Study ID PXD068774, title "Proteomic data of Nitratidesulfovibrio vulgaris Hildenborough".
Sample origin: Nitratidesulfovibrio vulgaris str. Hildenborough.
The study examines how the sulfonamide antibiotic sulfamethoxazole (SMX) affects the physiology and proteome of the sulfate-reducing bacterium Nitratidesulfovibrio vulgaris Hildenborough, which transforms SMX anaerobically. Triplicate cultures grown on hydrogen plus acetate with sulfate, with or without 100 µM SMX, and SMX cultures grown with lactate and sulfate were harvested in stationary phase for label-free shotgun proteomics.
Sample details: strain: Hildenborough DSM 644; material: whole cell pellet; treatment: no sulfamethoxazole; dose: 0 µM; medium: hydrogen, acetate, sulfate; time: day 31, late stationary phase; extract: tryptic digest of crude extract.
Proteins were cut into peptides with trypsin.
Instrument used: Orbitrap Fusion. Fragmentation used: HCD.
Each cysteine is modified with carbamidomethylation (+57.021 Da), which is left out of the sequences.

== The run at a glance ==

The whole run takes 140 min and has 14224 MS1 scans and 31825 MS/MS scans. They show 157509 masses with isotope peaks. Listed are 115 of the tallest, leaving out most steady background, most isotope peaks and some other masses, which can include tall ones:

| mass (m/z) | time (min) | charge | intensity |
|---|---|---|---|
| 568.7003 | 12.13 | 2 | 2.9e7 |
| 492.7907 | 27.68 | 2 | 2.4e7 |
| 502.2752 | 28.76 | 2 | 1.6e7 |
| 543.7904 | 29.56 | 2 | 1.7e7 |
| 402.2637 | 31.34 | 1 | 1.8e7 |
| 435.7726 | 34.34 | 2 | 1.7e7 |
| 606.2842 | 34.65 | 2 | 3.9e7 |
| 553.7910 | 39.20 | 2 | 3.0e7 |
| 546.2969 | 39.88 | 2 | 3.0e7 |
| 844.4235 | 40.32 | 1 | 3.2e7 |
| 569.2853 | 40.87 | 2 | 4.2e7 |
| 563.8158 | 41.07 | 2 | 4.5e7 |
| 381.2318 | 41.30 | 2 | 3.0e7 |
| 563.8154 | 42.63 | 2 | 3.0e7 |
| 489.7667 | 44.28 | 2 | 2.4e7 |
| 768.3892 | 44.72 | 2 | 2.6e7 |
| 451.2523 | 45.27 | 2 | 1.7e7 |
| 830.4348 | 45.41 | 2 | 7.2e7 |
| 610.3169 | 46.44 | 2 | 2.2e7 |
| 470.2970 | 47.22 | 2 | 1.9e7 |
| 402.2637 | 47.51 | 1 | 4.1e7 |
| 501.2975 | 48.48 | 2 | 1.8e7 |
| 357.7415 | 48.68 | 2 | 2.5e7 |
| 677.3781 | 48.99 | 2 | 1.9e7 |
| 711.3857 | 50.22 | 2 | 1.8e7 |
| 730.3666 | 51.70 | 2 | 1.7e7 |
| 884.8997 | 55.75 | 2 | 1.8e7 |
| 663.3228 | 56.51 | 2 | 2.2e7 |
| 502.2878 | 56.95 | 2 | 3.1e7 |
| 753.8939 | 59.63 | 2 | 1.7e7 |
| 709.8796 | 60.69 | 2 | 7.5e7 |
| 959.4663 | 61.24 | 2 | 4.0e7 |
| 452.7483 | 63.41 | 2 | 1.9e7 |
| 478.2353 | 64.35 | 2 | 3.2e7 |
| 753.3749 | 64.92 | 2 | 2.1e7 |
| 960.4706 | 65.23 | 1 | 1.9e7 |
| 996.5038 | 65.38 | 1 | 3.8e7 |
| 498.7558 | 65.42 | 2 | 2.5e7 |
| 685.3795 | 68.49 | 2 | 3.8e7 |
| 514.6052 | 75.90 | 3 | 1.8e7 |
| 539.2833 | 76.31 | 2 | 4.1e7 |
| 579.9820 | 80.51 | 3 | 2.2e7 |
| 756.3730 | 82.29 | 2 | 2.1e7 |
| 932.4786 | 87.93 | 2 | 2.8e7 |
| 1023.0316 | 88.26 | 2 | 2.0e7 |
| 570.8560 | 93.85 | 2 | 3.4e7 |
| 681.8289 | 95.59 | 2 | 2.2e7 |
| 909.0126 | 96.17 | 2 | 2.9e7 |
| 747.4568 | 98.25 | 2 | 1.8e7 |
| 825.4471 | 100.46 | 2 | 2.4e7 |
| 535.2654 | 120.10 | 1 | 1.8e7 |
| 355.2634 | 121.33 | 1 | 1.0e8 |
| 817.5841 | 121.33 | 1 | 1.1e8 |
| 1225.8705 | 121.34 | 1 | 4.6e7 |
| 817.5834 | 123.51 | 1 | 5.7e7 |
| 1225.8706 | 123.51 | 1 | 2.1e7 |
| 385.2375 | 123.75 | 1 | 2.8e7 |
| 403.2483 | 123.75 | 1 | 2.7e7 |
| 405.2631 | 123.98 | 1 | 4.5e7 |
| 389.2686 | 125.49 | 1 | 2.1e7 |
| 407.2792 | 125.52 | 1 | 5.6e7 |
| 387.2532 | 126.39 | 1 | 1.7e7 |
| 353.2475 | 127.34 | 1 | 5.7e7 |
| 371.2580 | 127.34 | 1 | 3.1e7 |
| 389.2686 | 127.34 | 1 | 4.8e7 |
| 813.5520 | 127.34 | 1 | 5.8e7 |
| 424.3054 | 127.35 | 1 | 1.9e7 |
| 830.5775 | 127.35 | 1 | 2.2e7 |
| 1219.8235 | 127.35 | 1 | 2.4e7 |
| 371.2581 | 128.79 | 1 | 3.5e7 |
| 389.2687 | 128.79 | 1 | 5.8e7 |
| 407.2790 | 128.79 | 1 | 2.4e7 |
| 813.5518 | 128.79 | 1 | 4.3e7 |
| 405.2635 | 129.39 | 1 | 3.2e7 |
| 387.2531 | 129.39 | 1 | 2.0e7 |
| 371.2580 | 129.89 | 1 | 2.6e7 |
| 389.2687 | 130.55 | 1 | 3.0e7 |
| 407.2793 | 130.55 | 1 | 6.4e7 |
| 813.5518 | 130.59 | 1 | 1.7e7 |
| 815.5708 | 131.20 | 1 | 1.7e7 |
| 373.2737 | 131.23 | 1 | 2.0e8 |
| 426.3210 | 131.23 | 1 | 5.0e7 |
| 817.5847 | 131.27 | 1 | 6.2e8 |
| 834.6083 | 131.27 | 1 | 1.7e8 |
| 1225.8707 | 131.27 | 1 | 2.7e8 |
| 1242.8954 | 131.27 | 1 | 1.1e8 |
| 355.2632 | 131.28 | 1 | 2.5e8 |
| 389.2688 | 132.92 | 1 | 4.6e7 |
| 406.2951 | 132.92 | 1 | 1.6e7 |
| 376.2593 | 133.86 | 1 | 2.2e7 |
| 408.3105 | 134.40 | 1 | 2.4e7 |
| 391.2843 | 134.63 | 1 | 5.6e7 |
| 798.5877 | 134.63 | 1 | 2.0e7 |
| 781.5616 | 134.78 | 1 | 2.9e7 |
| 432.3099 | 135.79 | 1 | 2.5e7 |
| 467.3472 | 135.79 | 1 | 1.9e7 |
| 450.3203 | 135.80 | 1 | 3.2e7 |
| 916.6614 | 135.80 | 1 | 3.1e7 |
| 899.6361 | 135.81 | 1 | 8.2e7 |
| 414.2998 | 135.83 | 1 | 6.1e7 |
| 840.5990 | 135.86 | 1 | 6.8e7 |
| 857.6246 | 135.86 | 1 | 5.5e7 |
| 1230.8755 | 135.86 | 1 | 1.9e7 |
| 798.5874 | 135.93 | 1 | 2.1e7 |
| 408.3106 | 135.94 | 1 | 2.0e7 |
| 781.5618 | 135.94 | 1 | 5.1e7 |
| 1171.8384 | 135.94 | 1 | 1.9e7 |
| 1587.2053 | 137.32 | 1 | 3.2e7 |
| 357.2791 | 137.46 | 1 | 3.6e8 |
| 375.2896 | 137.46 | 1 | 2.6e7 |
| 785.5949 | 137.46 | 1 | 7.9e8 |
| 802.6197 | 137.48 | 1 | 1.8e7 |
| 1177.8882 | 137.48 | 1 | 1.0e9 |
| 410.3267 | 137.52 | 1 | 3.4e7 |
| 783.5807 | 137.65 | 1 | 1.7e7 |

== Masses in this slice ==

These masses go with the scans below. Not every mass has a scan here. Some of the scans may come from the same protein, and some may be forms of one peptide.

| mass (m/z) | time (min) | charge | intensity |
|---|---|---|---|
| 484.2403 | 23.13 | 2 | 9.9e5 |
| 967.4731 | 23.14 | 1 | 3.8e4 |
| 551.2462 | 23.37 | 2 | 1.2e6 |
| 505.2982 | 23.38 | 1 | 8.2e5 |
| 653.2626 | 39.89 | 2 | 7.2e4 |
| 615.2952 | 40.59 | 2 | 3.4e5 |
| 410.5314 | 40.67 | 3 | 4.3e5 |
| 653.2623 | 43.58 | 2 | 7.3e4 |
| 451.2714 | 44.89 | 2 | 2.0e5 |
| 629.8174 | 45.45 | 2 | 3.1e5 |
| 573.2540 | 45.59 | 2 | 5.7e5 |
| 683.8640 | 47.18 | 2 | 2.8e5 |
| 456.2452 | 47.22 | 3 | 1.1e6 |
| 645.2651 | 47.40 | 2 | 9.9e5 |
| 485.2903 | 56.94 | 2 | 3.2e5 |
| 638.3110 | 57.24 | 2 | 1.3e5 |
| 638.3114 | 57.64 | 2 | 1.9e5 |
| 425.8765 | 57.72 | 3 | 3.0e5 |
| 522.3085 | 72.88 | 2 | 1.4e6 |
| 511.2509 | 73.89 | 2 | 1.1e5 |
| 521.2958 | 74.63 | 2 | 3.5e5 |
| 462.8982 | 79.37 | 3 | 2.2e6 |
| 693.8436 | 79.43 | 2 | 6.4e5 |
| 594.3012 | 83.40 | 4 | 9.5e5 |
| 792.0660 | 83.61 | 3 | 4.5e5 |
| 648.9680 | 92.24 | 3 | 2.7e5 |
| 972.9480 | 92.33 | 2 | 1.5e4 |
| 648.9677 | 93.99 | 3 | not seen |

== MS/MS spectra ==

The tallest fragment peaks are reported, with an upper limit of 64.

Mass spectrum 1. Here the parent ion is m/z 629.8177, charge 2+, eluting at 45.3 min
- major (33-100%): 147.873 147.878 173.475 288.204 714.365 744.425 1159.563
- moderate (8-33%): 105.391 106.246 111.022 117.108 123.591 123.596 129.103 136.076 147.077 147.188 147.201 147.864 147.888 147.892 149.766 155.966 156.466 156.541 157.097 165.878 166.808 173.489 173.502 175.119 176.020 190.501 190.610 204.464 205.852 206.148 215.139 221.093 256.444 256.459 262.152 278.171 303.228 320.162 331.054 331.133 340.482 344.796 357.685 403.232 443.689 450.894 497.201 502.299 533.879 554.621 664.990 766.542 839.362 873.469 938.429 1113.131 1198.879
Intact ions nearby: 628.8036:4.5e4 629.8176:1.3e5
Fragment assignments: 288.204 y2; 1159.563 y11; 744.425 y6; 403.232 y3; 157.097 b2; 873.469 y7; 497.201 b6-H2O; 502.299 y4; 175.119 y1; 129.103 a2
Candidate: VGGGDEIEVDIR (99%)
From: Sigma-54 dependent transcriptional regulator/response regulator (DVU_3220, Q725H6)

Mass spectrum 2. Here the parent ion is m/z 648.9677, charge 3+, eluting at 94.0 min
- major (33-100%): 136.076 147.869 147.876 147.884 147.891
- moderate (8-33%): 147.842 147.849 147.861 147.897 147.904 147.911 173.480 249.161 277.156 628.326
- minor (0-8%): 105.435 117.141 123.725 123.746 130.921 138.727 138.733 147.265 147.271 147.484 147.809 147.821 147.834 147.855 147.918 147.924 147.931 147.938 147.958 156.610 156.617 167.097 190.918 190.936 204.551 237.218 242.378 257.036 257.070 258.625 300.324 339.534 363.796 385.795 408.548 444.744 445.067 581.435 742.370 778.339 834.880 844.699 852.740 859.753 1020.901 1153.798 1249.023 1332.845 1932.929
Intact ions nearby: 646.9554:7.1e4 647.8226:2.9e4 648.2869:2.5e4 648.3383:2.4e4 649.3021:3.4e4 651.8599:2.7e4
Fragment assignments: 136.076 immonium Y; 249.161 a2; 628.326 y5; 277.156 b2; 834.880 y13 2+; 778.339 y12 2+; 742.370 y6
Candidate: YLLLCNHCENPPCVR (90%)
From: Reductase, iron-sulfur binding subunit, putative (DVU_1287, Q72CJ6)

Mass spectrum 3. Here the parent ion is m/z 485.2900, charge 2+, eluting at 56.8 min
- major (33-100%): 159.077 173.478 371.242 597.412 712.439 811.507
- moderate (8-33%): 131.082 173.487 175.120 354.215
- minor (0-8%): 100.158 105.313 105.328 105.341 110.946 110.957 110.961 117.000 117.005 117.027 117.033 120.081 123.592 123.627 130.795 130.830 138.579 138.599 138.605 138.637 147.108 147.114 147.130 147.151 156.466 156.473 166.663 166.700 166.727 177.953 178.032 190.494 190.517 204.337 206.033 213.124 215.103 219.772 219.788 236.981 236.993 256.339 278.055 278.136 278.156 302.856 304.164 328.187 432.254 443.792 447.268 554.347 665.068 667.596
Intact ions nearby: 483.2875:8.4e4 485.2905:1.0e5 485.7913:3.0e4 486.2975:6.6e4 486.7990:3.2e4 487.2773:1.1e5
Fragment assignments: 712.439 y6; 597.412 y5; 371.242 y3; 811.507 y7; 159.077 b2; 131.082 a2; 354.215 y3-NH3; 175.120 y1; 215.103 int. VD; 328.187 int. VDL
Candidate: SAVDLLPVR (99%)
From: Sigma-54 dependent transcriptional regulator/response regulator (DVU_3220, Q725H6)

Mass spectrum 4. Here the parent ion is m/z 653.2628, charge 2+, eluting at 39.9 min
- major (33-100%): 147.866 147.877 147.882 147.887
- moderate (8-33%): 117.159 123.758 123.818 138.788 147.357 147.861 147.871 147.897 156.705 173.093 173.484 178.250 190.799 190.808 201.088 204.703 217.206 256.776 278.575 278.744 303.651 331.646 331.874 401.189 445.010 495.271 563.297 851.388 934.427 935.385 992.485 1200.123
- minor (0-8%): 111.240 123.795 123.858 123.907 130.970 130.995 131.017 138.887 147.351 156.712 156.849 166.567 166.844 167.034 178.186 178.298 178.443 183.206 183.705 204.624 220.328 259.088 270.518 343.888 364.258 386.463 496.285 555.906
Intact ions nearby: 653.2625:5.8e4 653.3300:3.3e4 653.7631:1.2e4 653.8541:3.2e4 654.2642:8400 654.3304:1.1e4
Fragment assignments: 851.388 y8; 563.297 y5
Candidate: FCM(ox)AGCPYGAR (60%)
From: Reductase, iron-sulfur binding subunit, putative (DVU_1287, Q72CJ6), if the peptide is right

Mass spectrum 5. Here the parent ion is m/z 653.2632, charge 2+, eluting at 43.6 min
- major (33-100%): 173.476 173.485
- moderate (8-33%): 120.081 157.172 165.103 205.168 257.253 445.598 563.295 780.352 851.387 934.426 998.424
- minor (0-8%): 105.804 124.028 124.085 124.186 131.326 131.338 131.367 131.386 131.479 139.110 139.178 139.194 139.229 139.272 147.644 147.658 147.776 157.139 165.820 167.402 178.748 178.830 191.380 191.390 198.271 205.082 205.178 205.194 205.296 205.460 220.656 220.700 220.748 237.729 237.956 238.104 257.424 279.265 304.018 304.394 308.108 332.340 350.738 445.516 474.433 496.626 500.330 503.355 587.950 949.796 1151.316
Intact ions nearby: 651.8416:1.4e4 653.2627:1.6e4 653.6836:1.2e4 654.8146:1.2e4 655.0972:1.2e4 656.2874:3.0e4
Fragment assignments: 934.426 y9-CH4SO; 851.387 y8; 780.352 y7; 563.295 y5; 120.081 immonium F; 998.424 y9; 308.108 b2
Candidate: FCM(ox)AGCPYGAR (90%)
From: Reductase, iron-sulfur binding subunit, putative (DVU_1287, Q72CJ6)

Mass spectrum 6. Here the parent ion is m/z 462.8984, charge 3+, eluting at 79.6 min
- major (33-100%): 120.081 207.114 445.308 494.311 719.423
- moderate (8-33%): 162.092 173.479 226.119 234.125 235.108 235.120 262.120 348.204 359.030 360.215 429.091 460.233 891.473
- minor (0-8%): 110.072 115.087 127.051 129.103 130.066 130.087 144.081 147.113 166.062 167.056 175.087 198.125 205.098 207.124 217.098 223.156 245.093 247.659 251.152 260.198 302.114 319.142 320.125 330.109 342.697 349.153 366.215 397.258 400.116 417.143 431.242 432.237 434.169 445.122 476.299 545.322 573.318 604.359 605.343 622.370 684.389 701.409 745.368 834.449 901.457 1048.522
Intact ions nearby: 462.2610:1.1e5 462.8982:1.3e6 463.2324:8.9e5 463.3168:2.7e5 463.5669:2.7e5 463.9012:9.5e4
Fragment assignments: 207.114 a2; 494.311 y4; 120.081 immonium F; 719.423 y6; 235.120 int. PH; 234.125 int. FN-CO; 226.119 int. PQ; 360.215 y6 2+; 262.120 int. FN; 891.473 y8; 348.204 int. PHI; 235.108 b2; 460.233 int. PQPH; 260.198 y2; 397.258 y3; 217.098 b2-H2O; 573.318 int. PQPHI; 147.113 y1; 320.125 int. FGD; 207.124 int. PH-CO; 349.153 b3; 130.087 y1-NH3; 251.152 int. HI; 605.343 y5-NH3; 129.103 y1-H2O; 434.169 int. NFGD; 198.125 int. PQ-CO; 834.449 y7; 110.072 immonium H; 205.098 int. FG; 223.156 int. HI-CO; 476.299 y4-H2O; 622.370 y5; 319.142 int. NFG; 247.659 y4 2+
Candidate: SFNFGDPQPHIK (99%)
From: Reductase, iron-sulfur binding subunit, putative (DVU_1287, Q72CJ6)

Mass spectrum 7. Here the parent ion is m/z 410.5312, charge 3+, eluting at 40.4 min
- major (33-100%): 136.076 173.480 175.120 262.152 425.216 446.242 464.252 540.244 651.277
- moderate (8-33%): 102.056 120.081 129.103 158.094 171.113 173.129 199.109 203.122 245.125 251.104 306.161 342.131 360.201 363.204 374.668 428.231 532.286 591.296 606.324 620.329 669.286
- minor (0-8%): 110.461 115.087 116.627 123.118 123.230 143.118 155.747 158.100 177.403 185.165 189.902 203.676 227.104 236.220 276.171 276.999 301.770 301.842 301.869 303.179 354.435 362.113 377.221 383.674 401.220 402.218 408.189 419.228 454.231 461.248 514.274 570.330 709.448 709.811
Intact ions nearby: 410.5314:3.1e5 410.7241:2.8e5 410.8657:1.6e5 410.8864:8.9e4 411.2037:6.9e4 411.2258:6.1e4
Fragment assignments: 540.244 y4; 425.216 y3; 446.242 b4-H2O; 175.120 y1; 651.277 y5-H2O; 464.252 b4; 262.152 y2; 136.076 immonium Y; 669.286 y5; 102.056 immonium E; 251.104 int. YS; 245.125 y2-NH3; 158.094 y1-NH3; 342.131 int. PED; 120.081 immonium F; 199.109 int. PE-CO; 374.668 y6-H2O 2+; 227.104 int. PE; 383.674 y6 2+; 408.189 y3-NH3; 276.171 b2; 377.221 b3
Candidate: KFTSPEDYSR (99%)
From: Reductase, iron-sulfur binding subunit, putative (DVU_1287, Q72CJ6)

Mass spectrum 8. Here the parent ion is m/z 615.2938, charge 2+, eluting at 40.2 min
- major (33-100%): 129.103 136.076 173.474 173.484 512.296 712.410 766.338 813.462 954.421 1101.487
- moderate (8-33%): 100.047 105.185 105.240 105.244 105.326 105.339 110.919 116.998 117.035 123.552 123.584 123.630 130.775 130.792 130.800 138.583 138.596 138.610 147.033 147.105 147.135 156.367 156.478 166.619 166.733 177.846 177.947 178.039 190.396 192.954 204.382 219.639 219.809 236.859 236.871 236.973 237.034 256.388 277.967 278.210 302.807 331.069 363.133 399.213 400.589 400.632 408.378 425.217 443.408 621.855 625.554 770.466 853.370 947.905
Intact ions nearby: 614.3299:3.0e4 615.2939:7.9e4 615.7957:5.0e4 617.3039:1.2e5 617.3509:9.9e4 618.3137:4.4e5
Fragment assignments: 954.421 y8; 1101.487 y9; 136.076 immonium Y; 766.338 y6; 853.370 y7; 425.217 y3
Candidate: KFTSPEDYSR (99%)
From: Reductase, iron-sulfur binding subunit, putative (DVU_1287, Q72CJ6)

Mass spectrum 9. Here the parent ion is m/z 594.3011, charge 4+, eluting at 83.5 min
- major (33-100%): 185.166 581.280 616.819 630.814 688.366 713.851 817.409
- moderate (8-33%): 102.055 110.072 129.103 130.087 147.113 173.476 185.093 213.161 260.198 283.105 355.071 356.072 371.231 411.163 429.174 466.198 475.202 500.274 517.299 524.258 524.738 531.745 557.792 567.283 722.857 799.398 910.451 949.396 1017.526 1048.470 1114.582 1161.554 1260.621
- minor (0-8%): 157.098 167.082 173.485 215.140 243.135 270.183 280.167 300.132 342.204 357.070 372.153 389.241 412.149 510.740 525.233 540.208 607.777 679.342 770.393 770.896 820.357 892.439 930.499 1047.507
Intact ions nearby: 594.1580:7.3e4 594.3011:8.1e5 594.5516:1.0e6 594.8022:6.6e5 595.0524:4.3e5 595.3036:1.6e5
Fragment assignments: 581.280 b10 2+; 688.366 y6; 630.814 b11 2+; 817.409 y7; 185.166 a2; 713.851 b13-H2O 2+; 722.857 b13 2+; 102.055 immonium E; 213.161 b2; 147.113 y1; 524.258 b9 2+; 799.398 y7-H2O; 1114.582 y10; 1260.621 b11; 260.198 y2; 429.174 int. EGNQ; 185.093 int. PS; 1161.554 b10; 371.231 y3-H2O; 557.792 y10 2+; 130.087 y1-NH3; 129.103 y1-H2O; 910.451 b8; 500.274 y4-NH3; 1017.526 y9; 517.299 y4; 110.072 immonium H; 167.082 int. PS-H2O; 1047.507 b9; 930.499 y8; 157.098 int. PS-CO; 770.896 b14-H2O 2+ isotope; 389.241 y3; 342.204 b3; 679.342 b12 2+; 215.140 int. IE-CO; 770.393 b14-H2O 2+; 243.135 int. IE; 300.132 int. GNQ; 372.153 int. NQE; 892.439 b8-H2O
Candidate: VIEACHSIHNVPSIEGNQEIK (99%)
From: Reductase, iron-sulfur binding subunit, putative (DVU_1287, Q72CJ6)

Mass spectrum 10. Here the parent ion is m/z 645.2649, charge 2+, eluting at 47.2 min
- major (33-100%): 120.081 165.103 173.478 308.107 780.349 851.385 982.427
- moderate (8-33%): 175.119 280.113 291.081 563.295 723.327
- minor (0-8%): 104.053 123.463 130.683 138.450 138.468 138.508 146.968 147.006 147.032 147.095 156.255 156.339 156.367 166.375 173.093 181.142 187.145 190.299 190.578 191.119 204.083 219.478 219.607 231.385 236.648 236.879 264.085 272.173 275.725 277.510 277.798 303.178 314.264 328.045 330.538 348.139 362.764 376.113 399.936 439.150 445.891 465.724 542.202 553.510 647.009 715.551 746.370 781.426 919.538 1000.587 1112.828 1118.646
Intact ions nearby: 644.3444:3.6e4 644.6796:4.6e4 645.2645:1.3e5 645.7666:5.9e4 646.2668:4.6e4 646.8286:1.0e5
Compared with scan 5, this peptide measures about 16.00 Da lighter. The peaks in common include that scan's b2, y5, y7 and y8. Shifted by that mass: that scan's y9 to 982.427.
Fragment assignments: 982.427 y9; 851.385 y8; 780.349 y7; 308.107 b2; 120.081 immonium F; 563.295 y5; 175.119 y1; 280.113 a2; 723.327 y6; 303.178 y3; 439.150 b3; 104.053 immonium M
Candidate: FCMAGCPYGAR (99%)
From: Reductase, iron-sulfur binding subunit, putative (DVU_1287, Q72CJ6)

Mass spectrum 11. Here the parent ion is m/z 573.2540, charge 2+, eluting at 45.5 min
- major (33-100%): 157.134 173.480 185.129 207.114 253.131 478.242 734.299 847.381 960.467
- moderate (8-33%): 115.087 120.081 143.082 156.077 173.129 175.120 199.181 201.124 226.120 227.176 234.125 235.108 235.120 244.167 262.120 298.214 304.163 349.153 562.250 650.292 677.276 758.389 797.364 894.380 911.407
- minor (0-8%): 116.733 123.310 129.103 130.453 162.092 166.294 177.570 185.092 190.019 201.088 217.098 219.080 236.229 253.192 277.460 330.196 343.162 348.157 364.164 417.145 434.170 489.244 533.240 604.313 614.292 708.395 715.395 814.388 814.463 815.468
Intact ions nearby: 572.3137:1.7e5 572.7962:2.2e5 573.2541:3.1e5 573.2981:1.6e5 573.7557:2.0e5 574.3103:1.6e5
Against scan 6, the neutral mass is about 241.18 Da lighter. The peaks in common include scan 6's b2 and b3. Moved by the same mass: that scan's y3 to 156.077 (y1 here), y4 to 253.131 (y2 here), y6 to 478.242 (y4 here), y8 to 650.292 (y6 here).
Fragment assignments: 207.114 a2; 253.131 y2; 478.242 y4; 650.292 y6; 120.081 immonium F; 235.108 b2; 911.407 y8; 235.120 y2-H2O; 797.364 y7; 156.077 y1; 349.153 b3; 894.380 y8-NH3; 434.170 int. NFGD; 364.164 y3-NH3; 217.098 b2-H2O
Candidate: SFNFGDPQPH (99%)
From: Reductase, iron-sulfur binding subunit, putative (DVU_1287, Q72CJ6)

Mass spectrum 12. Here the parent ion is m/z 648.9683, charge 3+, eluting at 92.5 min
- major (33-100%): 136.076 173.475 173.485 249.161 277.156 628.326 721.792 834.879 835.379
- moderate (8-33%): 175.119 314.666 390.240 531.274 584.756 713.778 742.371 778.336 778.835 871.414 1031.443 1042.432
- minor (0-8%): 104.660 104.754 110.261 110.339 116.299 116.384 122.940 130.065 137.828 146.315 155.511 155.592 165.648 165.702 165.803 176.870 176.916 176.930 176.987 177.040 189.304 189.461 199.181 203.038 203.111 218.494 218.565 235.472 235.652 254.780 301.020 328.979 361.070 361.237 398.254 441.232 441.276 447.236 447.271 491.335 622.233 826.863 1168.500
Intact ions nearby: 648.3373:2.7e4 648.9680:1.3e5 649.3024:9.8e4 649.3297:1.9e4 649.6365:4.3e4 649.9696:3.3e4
The same precursor as scan 2, but 2 min earlier. Recurring here: that scan's b2, y5, y6, y12 2+ and y13 2+.
Fragment assignments: 136.076 immonium Y; 249.161 a2; 628.326 y5; 835.379 y13 2+ isotope; 277.156 b2; 721.792 y11 2+; 834.879 y13 2+; 778.835 y12 2+ isotope; 531.274 y4; 778.336 y12 2+; 742.371 y6; 1031.443 y8; 871.414 y7; 314.666 y5 2+; 390.240 b3; 175.119 y1; 584.756 y9 2+; 1168.500 y9
Candidate: YLLLCNHCENPPCVR (99%)
From: Reductase, iron-sulfur binding subunit, putative (DVU_1287, Q72CJ6)

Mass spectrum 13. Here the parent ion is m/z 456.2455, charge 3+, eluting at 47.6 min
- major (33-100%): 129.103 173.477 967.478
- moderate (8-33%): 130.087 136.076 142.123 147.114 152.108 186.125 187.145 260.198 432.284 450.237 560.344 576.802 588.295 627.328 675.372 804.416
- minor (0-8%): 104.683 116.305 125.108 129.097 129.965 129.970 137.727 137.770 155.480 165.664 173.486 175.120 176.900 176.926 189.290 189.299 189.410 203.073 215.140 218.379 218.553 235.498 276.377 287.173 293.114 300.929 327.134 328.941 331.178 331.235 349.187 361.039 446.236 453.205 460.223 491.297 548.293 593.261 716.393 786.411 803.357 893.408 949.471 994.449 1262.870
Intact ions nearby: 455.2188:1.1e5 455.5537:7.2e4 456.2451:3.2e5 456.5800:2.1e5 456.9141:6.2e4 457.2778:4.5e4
Fragment assignments: 129.103 y1-H2O; 967.478 y9; 186.125 int. GK; 136.076 immonium Y; 147.114 y1; 804.416 y8; 187.145 a2; 560.344 y6; 675.372 y7; 130.087 y1-NH3; 432.284 y4; 627.328 y12 2+; 450.237 int. TGKY; 260.198 y2; 576.802 y11 2+; 548.293 y10 2+; 287.173 int. TGK; 331.235 y3; 215.140 b2; 786.411 y8-H2O; 949.471 y9-H2O; 349.187 int. GKY; 293.114 int. YE
Candidate: LTGKYEDGATALK (99%)
From: Reductase, iron-sulfur binding subunit, putative (DVU_1287, Q72CJ6)

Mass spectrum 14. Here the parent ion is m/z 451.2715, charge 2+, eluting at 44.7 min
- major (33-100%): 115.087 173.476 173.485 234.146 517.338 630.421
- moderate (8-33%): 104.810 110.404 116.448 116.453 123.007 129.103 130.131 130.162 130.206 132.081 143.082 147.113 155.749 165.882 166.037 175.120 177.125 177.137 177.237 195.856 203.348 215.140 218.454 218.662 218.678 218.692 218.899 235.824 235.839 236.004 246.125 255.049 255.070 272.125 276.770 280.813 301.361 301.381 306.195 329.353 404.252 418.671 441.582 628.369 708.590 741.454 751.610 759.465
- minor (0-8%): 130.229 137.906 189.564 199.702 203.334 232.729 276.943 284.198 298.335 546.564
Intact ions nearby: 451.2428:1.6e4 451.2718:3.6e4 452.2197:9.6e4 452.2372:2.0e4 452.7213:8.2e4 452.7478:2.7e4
Fragment assignments: 115.087 a2; 517.338 y5; 234.146 y2; 630.421 y6; 143.082 b2; 404.252 y4; 759.465 y7; 129.103 y1-H2O; 272.125 b3; 147.113 y1; 741.454 y7-H2O; 284.198 int. LLG
Candidate: AAELLGISK (99%)
From: Sigma-54 dependent transcriptional regulator/response regulator (DVU_3220, Q725H6)

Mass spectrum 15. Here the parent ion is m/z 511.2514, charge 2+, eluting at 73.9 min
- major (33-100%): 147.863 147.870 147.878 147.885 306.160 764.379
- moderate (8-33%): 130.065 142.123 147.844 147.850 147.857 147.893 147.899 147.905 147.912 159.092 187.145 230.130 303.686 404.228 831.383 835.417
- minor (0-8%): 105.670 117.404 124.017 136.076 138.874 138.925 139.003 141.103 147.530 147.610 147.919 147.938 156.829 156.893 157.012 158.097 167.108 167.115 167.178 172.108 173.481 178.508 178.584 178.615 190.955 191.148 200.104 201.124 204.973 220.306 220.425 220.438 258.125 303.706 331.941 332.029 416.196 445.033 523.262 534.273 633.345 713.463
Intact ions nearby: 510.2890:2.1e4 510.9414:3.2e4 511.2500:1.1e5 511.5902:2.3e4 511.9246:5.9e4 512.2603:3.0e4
Fragment assignments: 306.160 y2; 764.379 y6; 159.092 immonium W; 230.130 a2; 835.417 y7; 534.273 y4; 633.345 y5; 258.125 b2
Candidate: WAMVIDMR (99%)
From: Reductase, iron-sulfur binding subunit, putative (DVU_1287, Q72CJ6)

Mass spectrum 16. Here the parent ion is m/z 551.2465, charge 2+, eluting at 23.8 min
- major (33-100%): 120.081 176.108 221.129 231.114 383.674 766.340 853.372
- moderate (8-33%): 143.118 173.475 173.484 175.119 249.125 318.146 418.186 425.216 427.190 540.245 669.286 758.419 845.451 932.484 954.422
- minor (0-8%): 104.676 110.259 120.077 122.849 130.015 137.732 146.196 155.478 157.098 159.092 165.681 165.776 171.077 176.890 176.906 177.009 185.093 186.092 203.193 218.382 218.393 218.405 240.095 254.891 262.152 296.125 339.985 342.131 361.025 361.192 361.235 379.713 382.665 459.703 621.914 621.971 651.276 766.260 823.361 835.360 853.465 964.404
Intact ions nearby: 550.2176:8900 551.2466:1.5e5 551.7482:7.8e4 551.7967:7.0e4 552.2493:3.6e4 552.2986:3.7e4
Compared with scan 7, the neutral mass is about 128.09 Da lighter. Shared peaks include that scan's y1, y2, y3, y4, y5 and y6 2+. Moved by the same mass: that scan's b3 to 249.125 (b2 here).
Fragment assignments: 853.372 y7; 766.340 y6; 383.674 y6 2+; 120.081 immonium F; 231.114 b2-H2O; 221.129 a2; 669.286 y5; 540.245 y4; 425.216 y3; 954.422 y8; 318.146 b3-H2O; 249.125 b2; 418.186 y7-H2O 2+; 175.119 y1; 427.190 y7 2+; 835.360 y7-H2O; 157.098 int. SP-CO; 185.093 int. SP; 651.276 y5-H2O; 342.131 int. PED; 262.152 y2
Candidate: FTSPEDYSR (99%)
From: Reductase, iron-sulfur binding subunit, putative (DVU_1287, Q72CJ6)

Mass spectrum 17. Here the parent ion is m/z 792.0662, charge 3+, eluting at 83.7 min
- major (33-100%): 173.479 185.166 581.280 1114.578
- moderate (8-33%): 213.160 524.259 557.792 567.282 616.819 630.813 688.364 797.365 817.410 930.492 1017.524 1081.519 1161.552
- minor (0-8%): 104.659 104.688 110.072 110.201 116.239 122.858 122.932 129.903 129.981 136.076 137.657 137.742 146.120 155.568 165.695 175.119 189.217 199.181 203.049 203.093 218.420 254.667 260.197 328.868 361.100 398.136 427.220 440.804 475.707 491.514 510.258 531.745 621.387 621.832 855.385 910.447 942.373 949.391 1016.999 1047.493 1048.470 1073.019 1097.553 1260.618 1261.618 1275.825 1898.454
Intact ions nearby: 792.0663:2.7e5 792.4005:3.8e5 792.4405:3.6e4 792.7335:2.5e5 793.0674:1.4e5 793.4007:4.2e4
The same neutral mass as scan 9, in a different charge state and at about the same time. Shared peaks include that scan's b11 2+, y2, y6, y7, y8, y9, y10 and y10 2+.
Fragment assignments: 1114.578 y10; 581.280 b10 2+; 185.166 a2; 630.813 b11 2+; 213.160 b2; 524.259 b9 2+; 557.792 y10 2+; 1017.524 y9; 817.410 y7; 1081.519 y19 2+; 688.364 y6; 1161.552 b10; 797.365 b7; 930.492 y8; 110.072 immonium H; 910.447 b8; 1261.618 b11 isotope; 1260.618 b11; 260.197 y2; 1016.999 y18 2+; 1097.553 y10-NH3; 427.220 int. PSIE
Candidate: VIEACHSIHNVPSIEGNQEIK (99%)
From: Reductase, iron-sulfur binding subunit, putative (DVU_1287, Q72CJ6)

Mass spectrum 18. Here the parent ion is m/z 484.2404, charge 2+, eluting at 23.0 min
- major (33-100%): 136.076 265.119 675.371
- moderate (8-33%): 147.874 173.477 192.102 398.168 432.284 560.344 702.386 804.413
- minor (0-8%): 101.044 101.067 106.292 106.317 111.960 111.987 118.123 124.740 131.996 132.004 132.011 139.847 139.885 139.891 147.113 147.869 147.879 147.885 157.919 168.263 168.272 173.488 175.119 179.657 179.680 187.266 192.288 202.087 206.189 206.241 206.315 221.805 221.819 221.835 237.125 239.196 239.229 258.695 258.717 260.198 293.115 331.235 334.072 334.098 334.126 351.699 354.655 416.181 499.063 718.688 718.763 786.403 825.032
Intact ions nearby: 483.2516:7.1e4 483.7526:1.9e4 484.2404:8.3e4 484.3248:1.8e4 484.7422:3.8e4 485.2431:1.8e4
Against scan 13, the neutral mass is about 399.25 Da lighter. Recurring here: that scan's y1, y2, y3, y4, y6, y7 and y8.
Fragment assignments: 136.076 immonium Y; 675.371 y7; 265.119 a2; 804.413 y8; 560.344 y6; 432.284 y4; 786.403 y8-H2O; 331.235 y3; 147.113 y1; 260.198 y2; 293.115 b2
Candidate: YEDGATALK (99%)
From: Reductase, iron-sulfur binding subunit, putative (DVU_1287, Q72CJ6)

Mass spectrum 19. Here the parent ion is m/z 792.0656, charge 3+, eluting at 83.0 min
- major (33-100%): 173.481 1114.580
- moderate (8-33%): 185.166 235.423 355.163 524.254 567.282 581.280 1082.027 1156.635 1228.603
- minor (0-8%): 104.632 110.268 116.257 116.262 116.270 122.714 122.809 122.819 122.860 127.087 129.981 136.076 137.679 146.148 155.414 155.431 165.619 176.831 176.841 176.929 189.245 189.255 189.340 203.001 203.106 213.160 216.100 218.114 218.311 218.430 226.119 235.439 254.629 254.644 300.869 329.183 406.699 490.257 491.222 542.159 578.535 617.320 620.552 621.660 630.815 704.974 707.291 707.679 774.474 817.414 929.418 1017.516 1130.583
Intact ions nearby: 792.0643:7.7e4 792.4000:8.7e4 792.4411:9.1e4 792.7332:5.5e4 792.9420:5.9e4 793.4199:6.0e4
The same neutral mass as scan 9, at another charge. The peaks in common include scan 9's b2, b9 2+, b10 2+, b11 2+, y7, y9 and y10.
Fragment assignments: 1114.580 y10; 581.280 b10 2+; 185.166 a2; 524.254 b9 2+; 1017.516 y9; 817.414 y7; 213.160 b2; 630.815 b11 2+
Candidate: VIEACHSIHNVPSIEGNQEIK (90%)
From: Reductase, iron-sulfur binding subunit, putative (DVU_1287, Q72CJ6)

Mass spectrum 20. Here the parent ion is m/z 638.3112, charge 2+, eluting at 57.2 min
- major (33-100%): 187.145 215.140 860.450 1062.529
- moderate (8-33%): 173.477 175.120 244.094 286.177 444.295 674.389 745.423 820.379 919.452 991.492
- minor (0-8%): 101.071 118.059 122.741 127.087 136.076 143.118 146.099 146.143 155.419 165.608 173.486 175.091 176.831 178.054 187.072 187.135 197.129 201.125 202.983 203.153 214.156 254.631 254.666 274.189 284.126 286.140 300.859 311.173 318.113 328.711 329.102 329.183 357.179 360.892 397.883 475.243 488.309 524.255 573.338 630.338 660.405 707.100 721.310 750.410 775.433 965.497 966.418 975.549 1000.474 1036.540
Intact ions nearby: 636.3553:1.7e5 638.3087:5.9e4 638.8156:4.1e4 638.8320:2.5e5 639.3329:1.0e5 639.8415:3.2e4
Fragment assignments: 919.452 y7; 820.379 y6; 175.120 y1; 244.094 b3; 721.310 y5; 475.243 y3; 357.179 b4; 329.183 a4; 136.076 immonium Y; 187.072 b2
Candidate: ADGIVVMDYHR (90%)
From: Reductase, iron-sulfur binding subunit, putative (DVU_1287, Q72CJ6)

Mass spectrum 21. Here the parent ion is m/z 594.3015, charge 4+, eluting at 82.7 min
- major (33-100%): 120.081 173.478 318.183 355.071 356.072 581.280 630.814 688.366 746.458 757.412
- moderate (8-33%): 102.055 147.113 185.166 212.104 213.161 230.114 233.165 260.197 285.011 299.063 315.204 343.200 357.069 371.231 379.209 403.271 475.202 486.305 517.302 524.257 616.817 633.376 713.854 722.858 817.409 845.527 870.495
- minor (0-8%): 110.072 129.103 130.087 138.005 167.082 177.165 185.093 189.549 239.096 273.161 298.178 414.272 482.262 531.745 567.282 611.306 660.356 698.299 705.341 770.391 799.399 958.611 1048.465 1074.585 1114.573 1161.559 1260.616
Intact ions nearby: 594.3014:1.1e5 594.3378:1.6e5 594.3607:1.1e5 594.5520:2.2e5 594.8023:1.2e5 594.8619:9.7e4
The same neutral mass as scan 17, at another charge. Shared peaks include that scan's b10, b10 2+, b11, b11 2+, y2, y6, y7 and y10.
Fragment assignments: 630.814 b11 2+; 581.280 b10 2+; 688.366 y6; 185.166 a2; 817.409 y7; 213.161 b2; 102.055 immonium E; 713.854 b13-H2O 2+; 722.858 b13 2+; 147.113 y1; 524.257 b9 2+; 517.302 y4; 371.231 y3-H2O; 260.197 y2; 130.087 y1-NH3; 1161.559 b10; 129.103 y1-H2O; 1260.616 b11; 110.072 immonium H; 298.178 int. PSI; 770.391 b14-H2O 2+; 1114.573 y10; 799.399 y7-H2O
Candidate: VIEACHSIHNVPSIEGNQEIK (99%)
From: Reductase, iron-sulfur binding subunit, putative (DVU_1287, Q72CJ6)
Probable second peptide in the scan: ASALVIFPTIR [z=2] - 230.114 b3; 343.200 b4; 486.305 y4; 633.376 y5; 746.458 y6; 845.527 y7; 958.611 y8

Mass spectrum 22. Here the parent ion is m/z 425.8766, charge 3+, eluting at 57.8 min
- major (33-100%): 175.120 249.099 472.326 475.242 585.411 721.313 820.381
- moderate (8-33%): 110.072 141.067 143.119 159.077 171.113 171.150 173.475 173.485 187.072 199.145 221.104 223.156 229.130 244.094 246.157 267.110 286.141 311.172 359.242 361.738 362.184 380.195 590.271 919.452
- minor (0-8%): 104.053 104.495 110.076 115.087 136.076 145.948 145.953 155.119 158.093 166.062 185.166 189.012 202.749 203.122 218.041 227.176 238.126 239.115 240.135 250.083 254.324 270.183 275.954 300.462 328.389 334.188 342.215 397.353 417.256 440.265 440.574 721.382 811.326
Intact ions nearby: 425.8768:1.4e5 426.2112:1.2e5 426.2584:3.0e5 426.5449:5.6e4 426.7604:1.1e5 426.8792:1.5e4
The same neutral mass as scan 20, at another charge. Recurring here: scan 20's b2, b3, y1, y3, y5, y6 and y7.
Fragment assignments: 721.313 y5; 175.120 y1; 475.242 y3; 820.381 y6; 590.271 y4; 919.452 y7; 110.072 immonium H; 187.072 b2; 159.077 a2; 286.141 int. DGI; 244.094 b3; 270.183 int. GIV; 136.076 immonium Y; 158.093 y1-NH3; 104.053 immonium M; 238.126 y3 2+
Candidate: ADGIVVMDYHR (99%)
From: Reductase, iron-sulfur binding subunit, putative (DVU_1287, Q72CJ6)
Probable second peptide in the scan: EHILLAR [z=2] - 246.157 y2; 267.110 b2; 359.242 y3; 380.195 b3; 472.326 y4; 585.411 y5

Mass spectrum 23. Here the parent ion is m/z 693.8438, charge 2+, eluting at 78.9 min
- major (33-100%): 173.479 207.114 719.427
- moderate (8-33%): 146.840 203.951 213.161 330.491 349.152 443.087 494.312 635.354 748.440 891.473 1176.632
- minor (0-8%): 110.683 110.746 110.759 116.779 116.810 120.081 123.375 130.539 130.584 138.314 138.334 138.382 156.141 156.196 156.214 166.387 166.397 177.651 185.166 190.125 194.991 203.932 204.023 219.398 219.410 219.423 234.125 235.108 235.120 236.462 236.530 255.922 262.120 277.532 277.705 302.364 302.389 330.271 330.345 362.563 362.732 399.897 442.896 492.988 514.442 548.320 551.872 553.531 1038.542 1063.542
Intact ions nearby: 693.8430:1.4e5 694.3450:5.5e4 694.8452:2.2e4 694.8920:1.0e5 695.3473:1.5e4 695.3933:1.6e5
The same neutral mass as scan 6, at another charge. Recurring here: scan 6's b2, b3, y4, y6 and y8.
Fragment assignments: 207.114 a2; 719.427 y6; 494.312 y4; 891.473 y8; 349.152 b3; 235.108 b2; 120.081 immonium F; 1038.542 y9
Candidate: SFNFGDPQPHIK (90%)
From: Reductase, iron-sulfur binding subunit, putative (DVU_1287, Q72CJ6)

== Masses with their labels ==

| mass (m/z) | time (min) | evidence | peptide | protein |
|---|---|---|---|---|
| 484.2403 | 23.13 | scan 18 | YEDGATALK | Reductase, iron-sulfur binding subunit, putative (Q72CJ6) |
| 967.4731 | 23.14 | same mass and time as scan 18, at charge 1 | YEDGATALK | Reductase, iron-sulfur binding subunit, putative (Q72CJ6) |
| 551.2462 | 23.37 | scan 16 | FTSPEDYSR | Reductase, iron-sulfur binding subunit, putative (Q72CJ6) |
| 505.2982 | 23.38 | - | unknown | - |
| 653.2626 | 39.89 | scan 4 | FCM(ox)AGCPYGAR (uncertain) | Reductase, iron-sulfur binding subunit, putative (Q72CJ6), if the peptide is right |
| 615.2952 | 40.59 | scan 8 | KFTSPEDYSR | Reductase, iron-sulfur binding subunit, putative (Q72CJ6) |
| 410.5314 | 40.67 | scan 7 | KFTSPEDYSR | Reductase, iron-sulfur binding subunit, putative (Q72CJ6) |
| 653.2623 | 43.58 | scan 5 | FCM(ox)AGCPYGAR | Reductase, iron-sulfur binding subunit, putative (Q72CJ6) |
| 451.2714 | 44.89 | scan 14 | AAELLGISK | Sigma-54 dependent transcriptional regulator/response regulator (Q725H6) |
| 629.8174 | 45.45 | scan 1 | VGGGDEIEVDIR | Sigma-54 dependent transcriptional regulator/response regulator (Q725H6) |
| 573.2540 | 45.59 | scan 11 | SFNFGDPQPH | Reductase, iron-sulfur binding subunit, putative (Q72CJ6) |
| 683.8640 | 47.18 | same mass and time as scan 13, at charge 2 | LTGKYEDGATALK | Reductase, iron-sulfur binding subunit, putative (Q72CJ6) |
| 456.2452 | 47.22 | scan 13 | LTGKYEDGATALK | Reductase, iron-sulfur binding subunit, putative (Q72CJ6) |
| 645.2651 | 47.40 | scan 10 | FCMAGCPYGAR | Reductase, iron-sulfur binding subunit, putative (Q72CJ6) |
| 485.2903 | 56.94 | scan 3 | SAVDLLPVR | Sigma-54 dependent transcriptional regulator/response regulator (Q725H6) |
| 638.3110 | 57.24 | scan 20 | ADGIVVMDYHR | Reductase, iron-sulfur binding subunit, putative (Q72CJ6) |
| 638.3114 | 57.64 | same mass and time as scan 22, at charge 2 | ADGIVVMDYHR | Reductase, iron-sulfur binding subunit, putative (Q72CJ6) |
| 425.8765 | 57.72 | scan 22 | ADGIVVMDYHR | Reductase, iron-sulfur binding subunit, putative (Q72CJ6) |
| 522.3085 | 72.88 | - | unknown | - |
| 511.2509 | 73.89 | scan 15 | WAMVIDMR | Reductase, iron-sulfur binding subunit, putative (Q72CJ6) |
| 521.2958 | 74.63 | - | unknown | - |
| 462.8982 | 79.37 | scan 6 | SFNFGDPQPHIK | Reductase, iron-sulfur binding subunit, putative (Q72CJ6) |
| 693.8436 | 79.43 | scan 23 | SFNFGDPQPHIK | Reductase, iron-sulfur binding subunit, putative (Q72CJ6) |
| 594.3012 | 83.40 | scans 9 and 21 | VIEACHSIHNVPSIEGNQEIK | Reductase, iron-sulfur binding subunit, putative (Q72CJ6) |
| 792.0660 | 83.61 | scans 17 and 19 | VIEACHSIHNVPSIEGNQEIK | Reductase, iron-sulfur binding subunit, putative (Q72CJ6) |
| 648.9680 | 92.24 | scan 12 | YLLLCNHCENPPCVR | Reductase, iron-sulfur binding subunit, putative (Q72CJ6) |
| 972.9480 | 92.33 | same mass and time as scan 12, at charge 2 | YLLLCNHCENPPCVR | Reductase, iron-sulfur binding subunit, putative (Q72CJ6) |
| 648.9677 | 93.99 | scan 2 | YLLLCNHCENPPCVR | Reductase, iron-sulfur binding subunit, putative (Q72CJ6) |

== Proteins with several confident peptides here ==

- Scans 1, 3 and 14: 3 peptides of Sigma-54 dependent transcriptional regulator/response regulator (DVU_3220, Q725H6). These scans cover residues 269-280, 399-407 and 436-444 of its 459 residues.
- Scans 2, 5, 6, 7, 8, 9, 10, 11, 12, 13, 15, 16, 17, 18, 19, 20, 21, 22 and 23: 11 peptides of Reductase, iron-sulfur binding subunit, putative (DVU_1287, Q72CJ6). These scans cover residues 38-50, 54-92, 120-134, 145-155 and 161-183 of its 261 residues. Scan 4 may belong here too.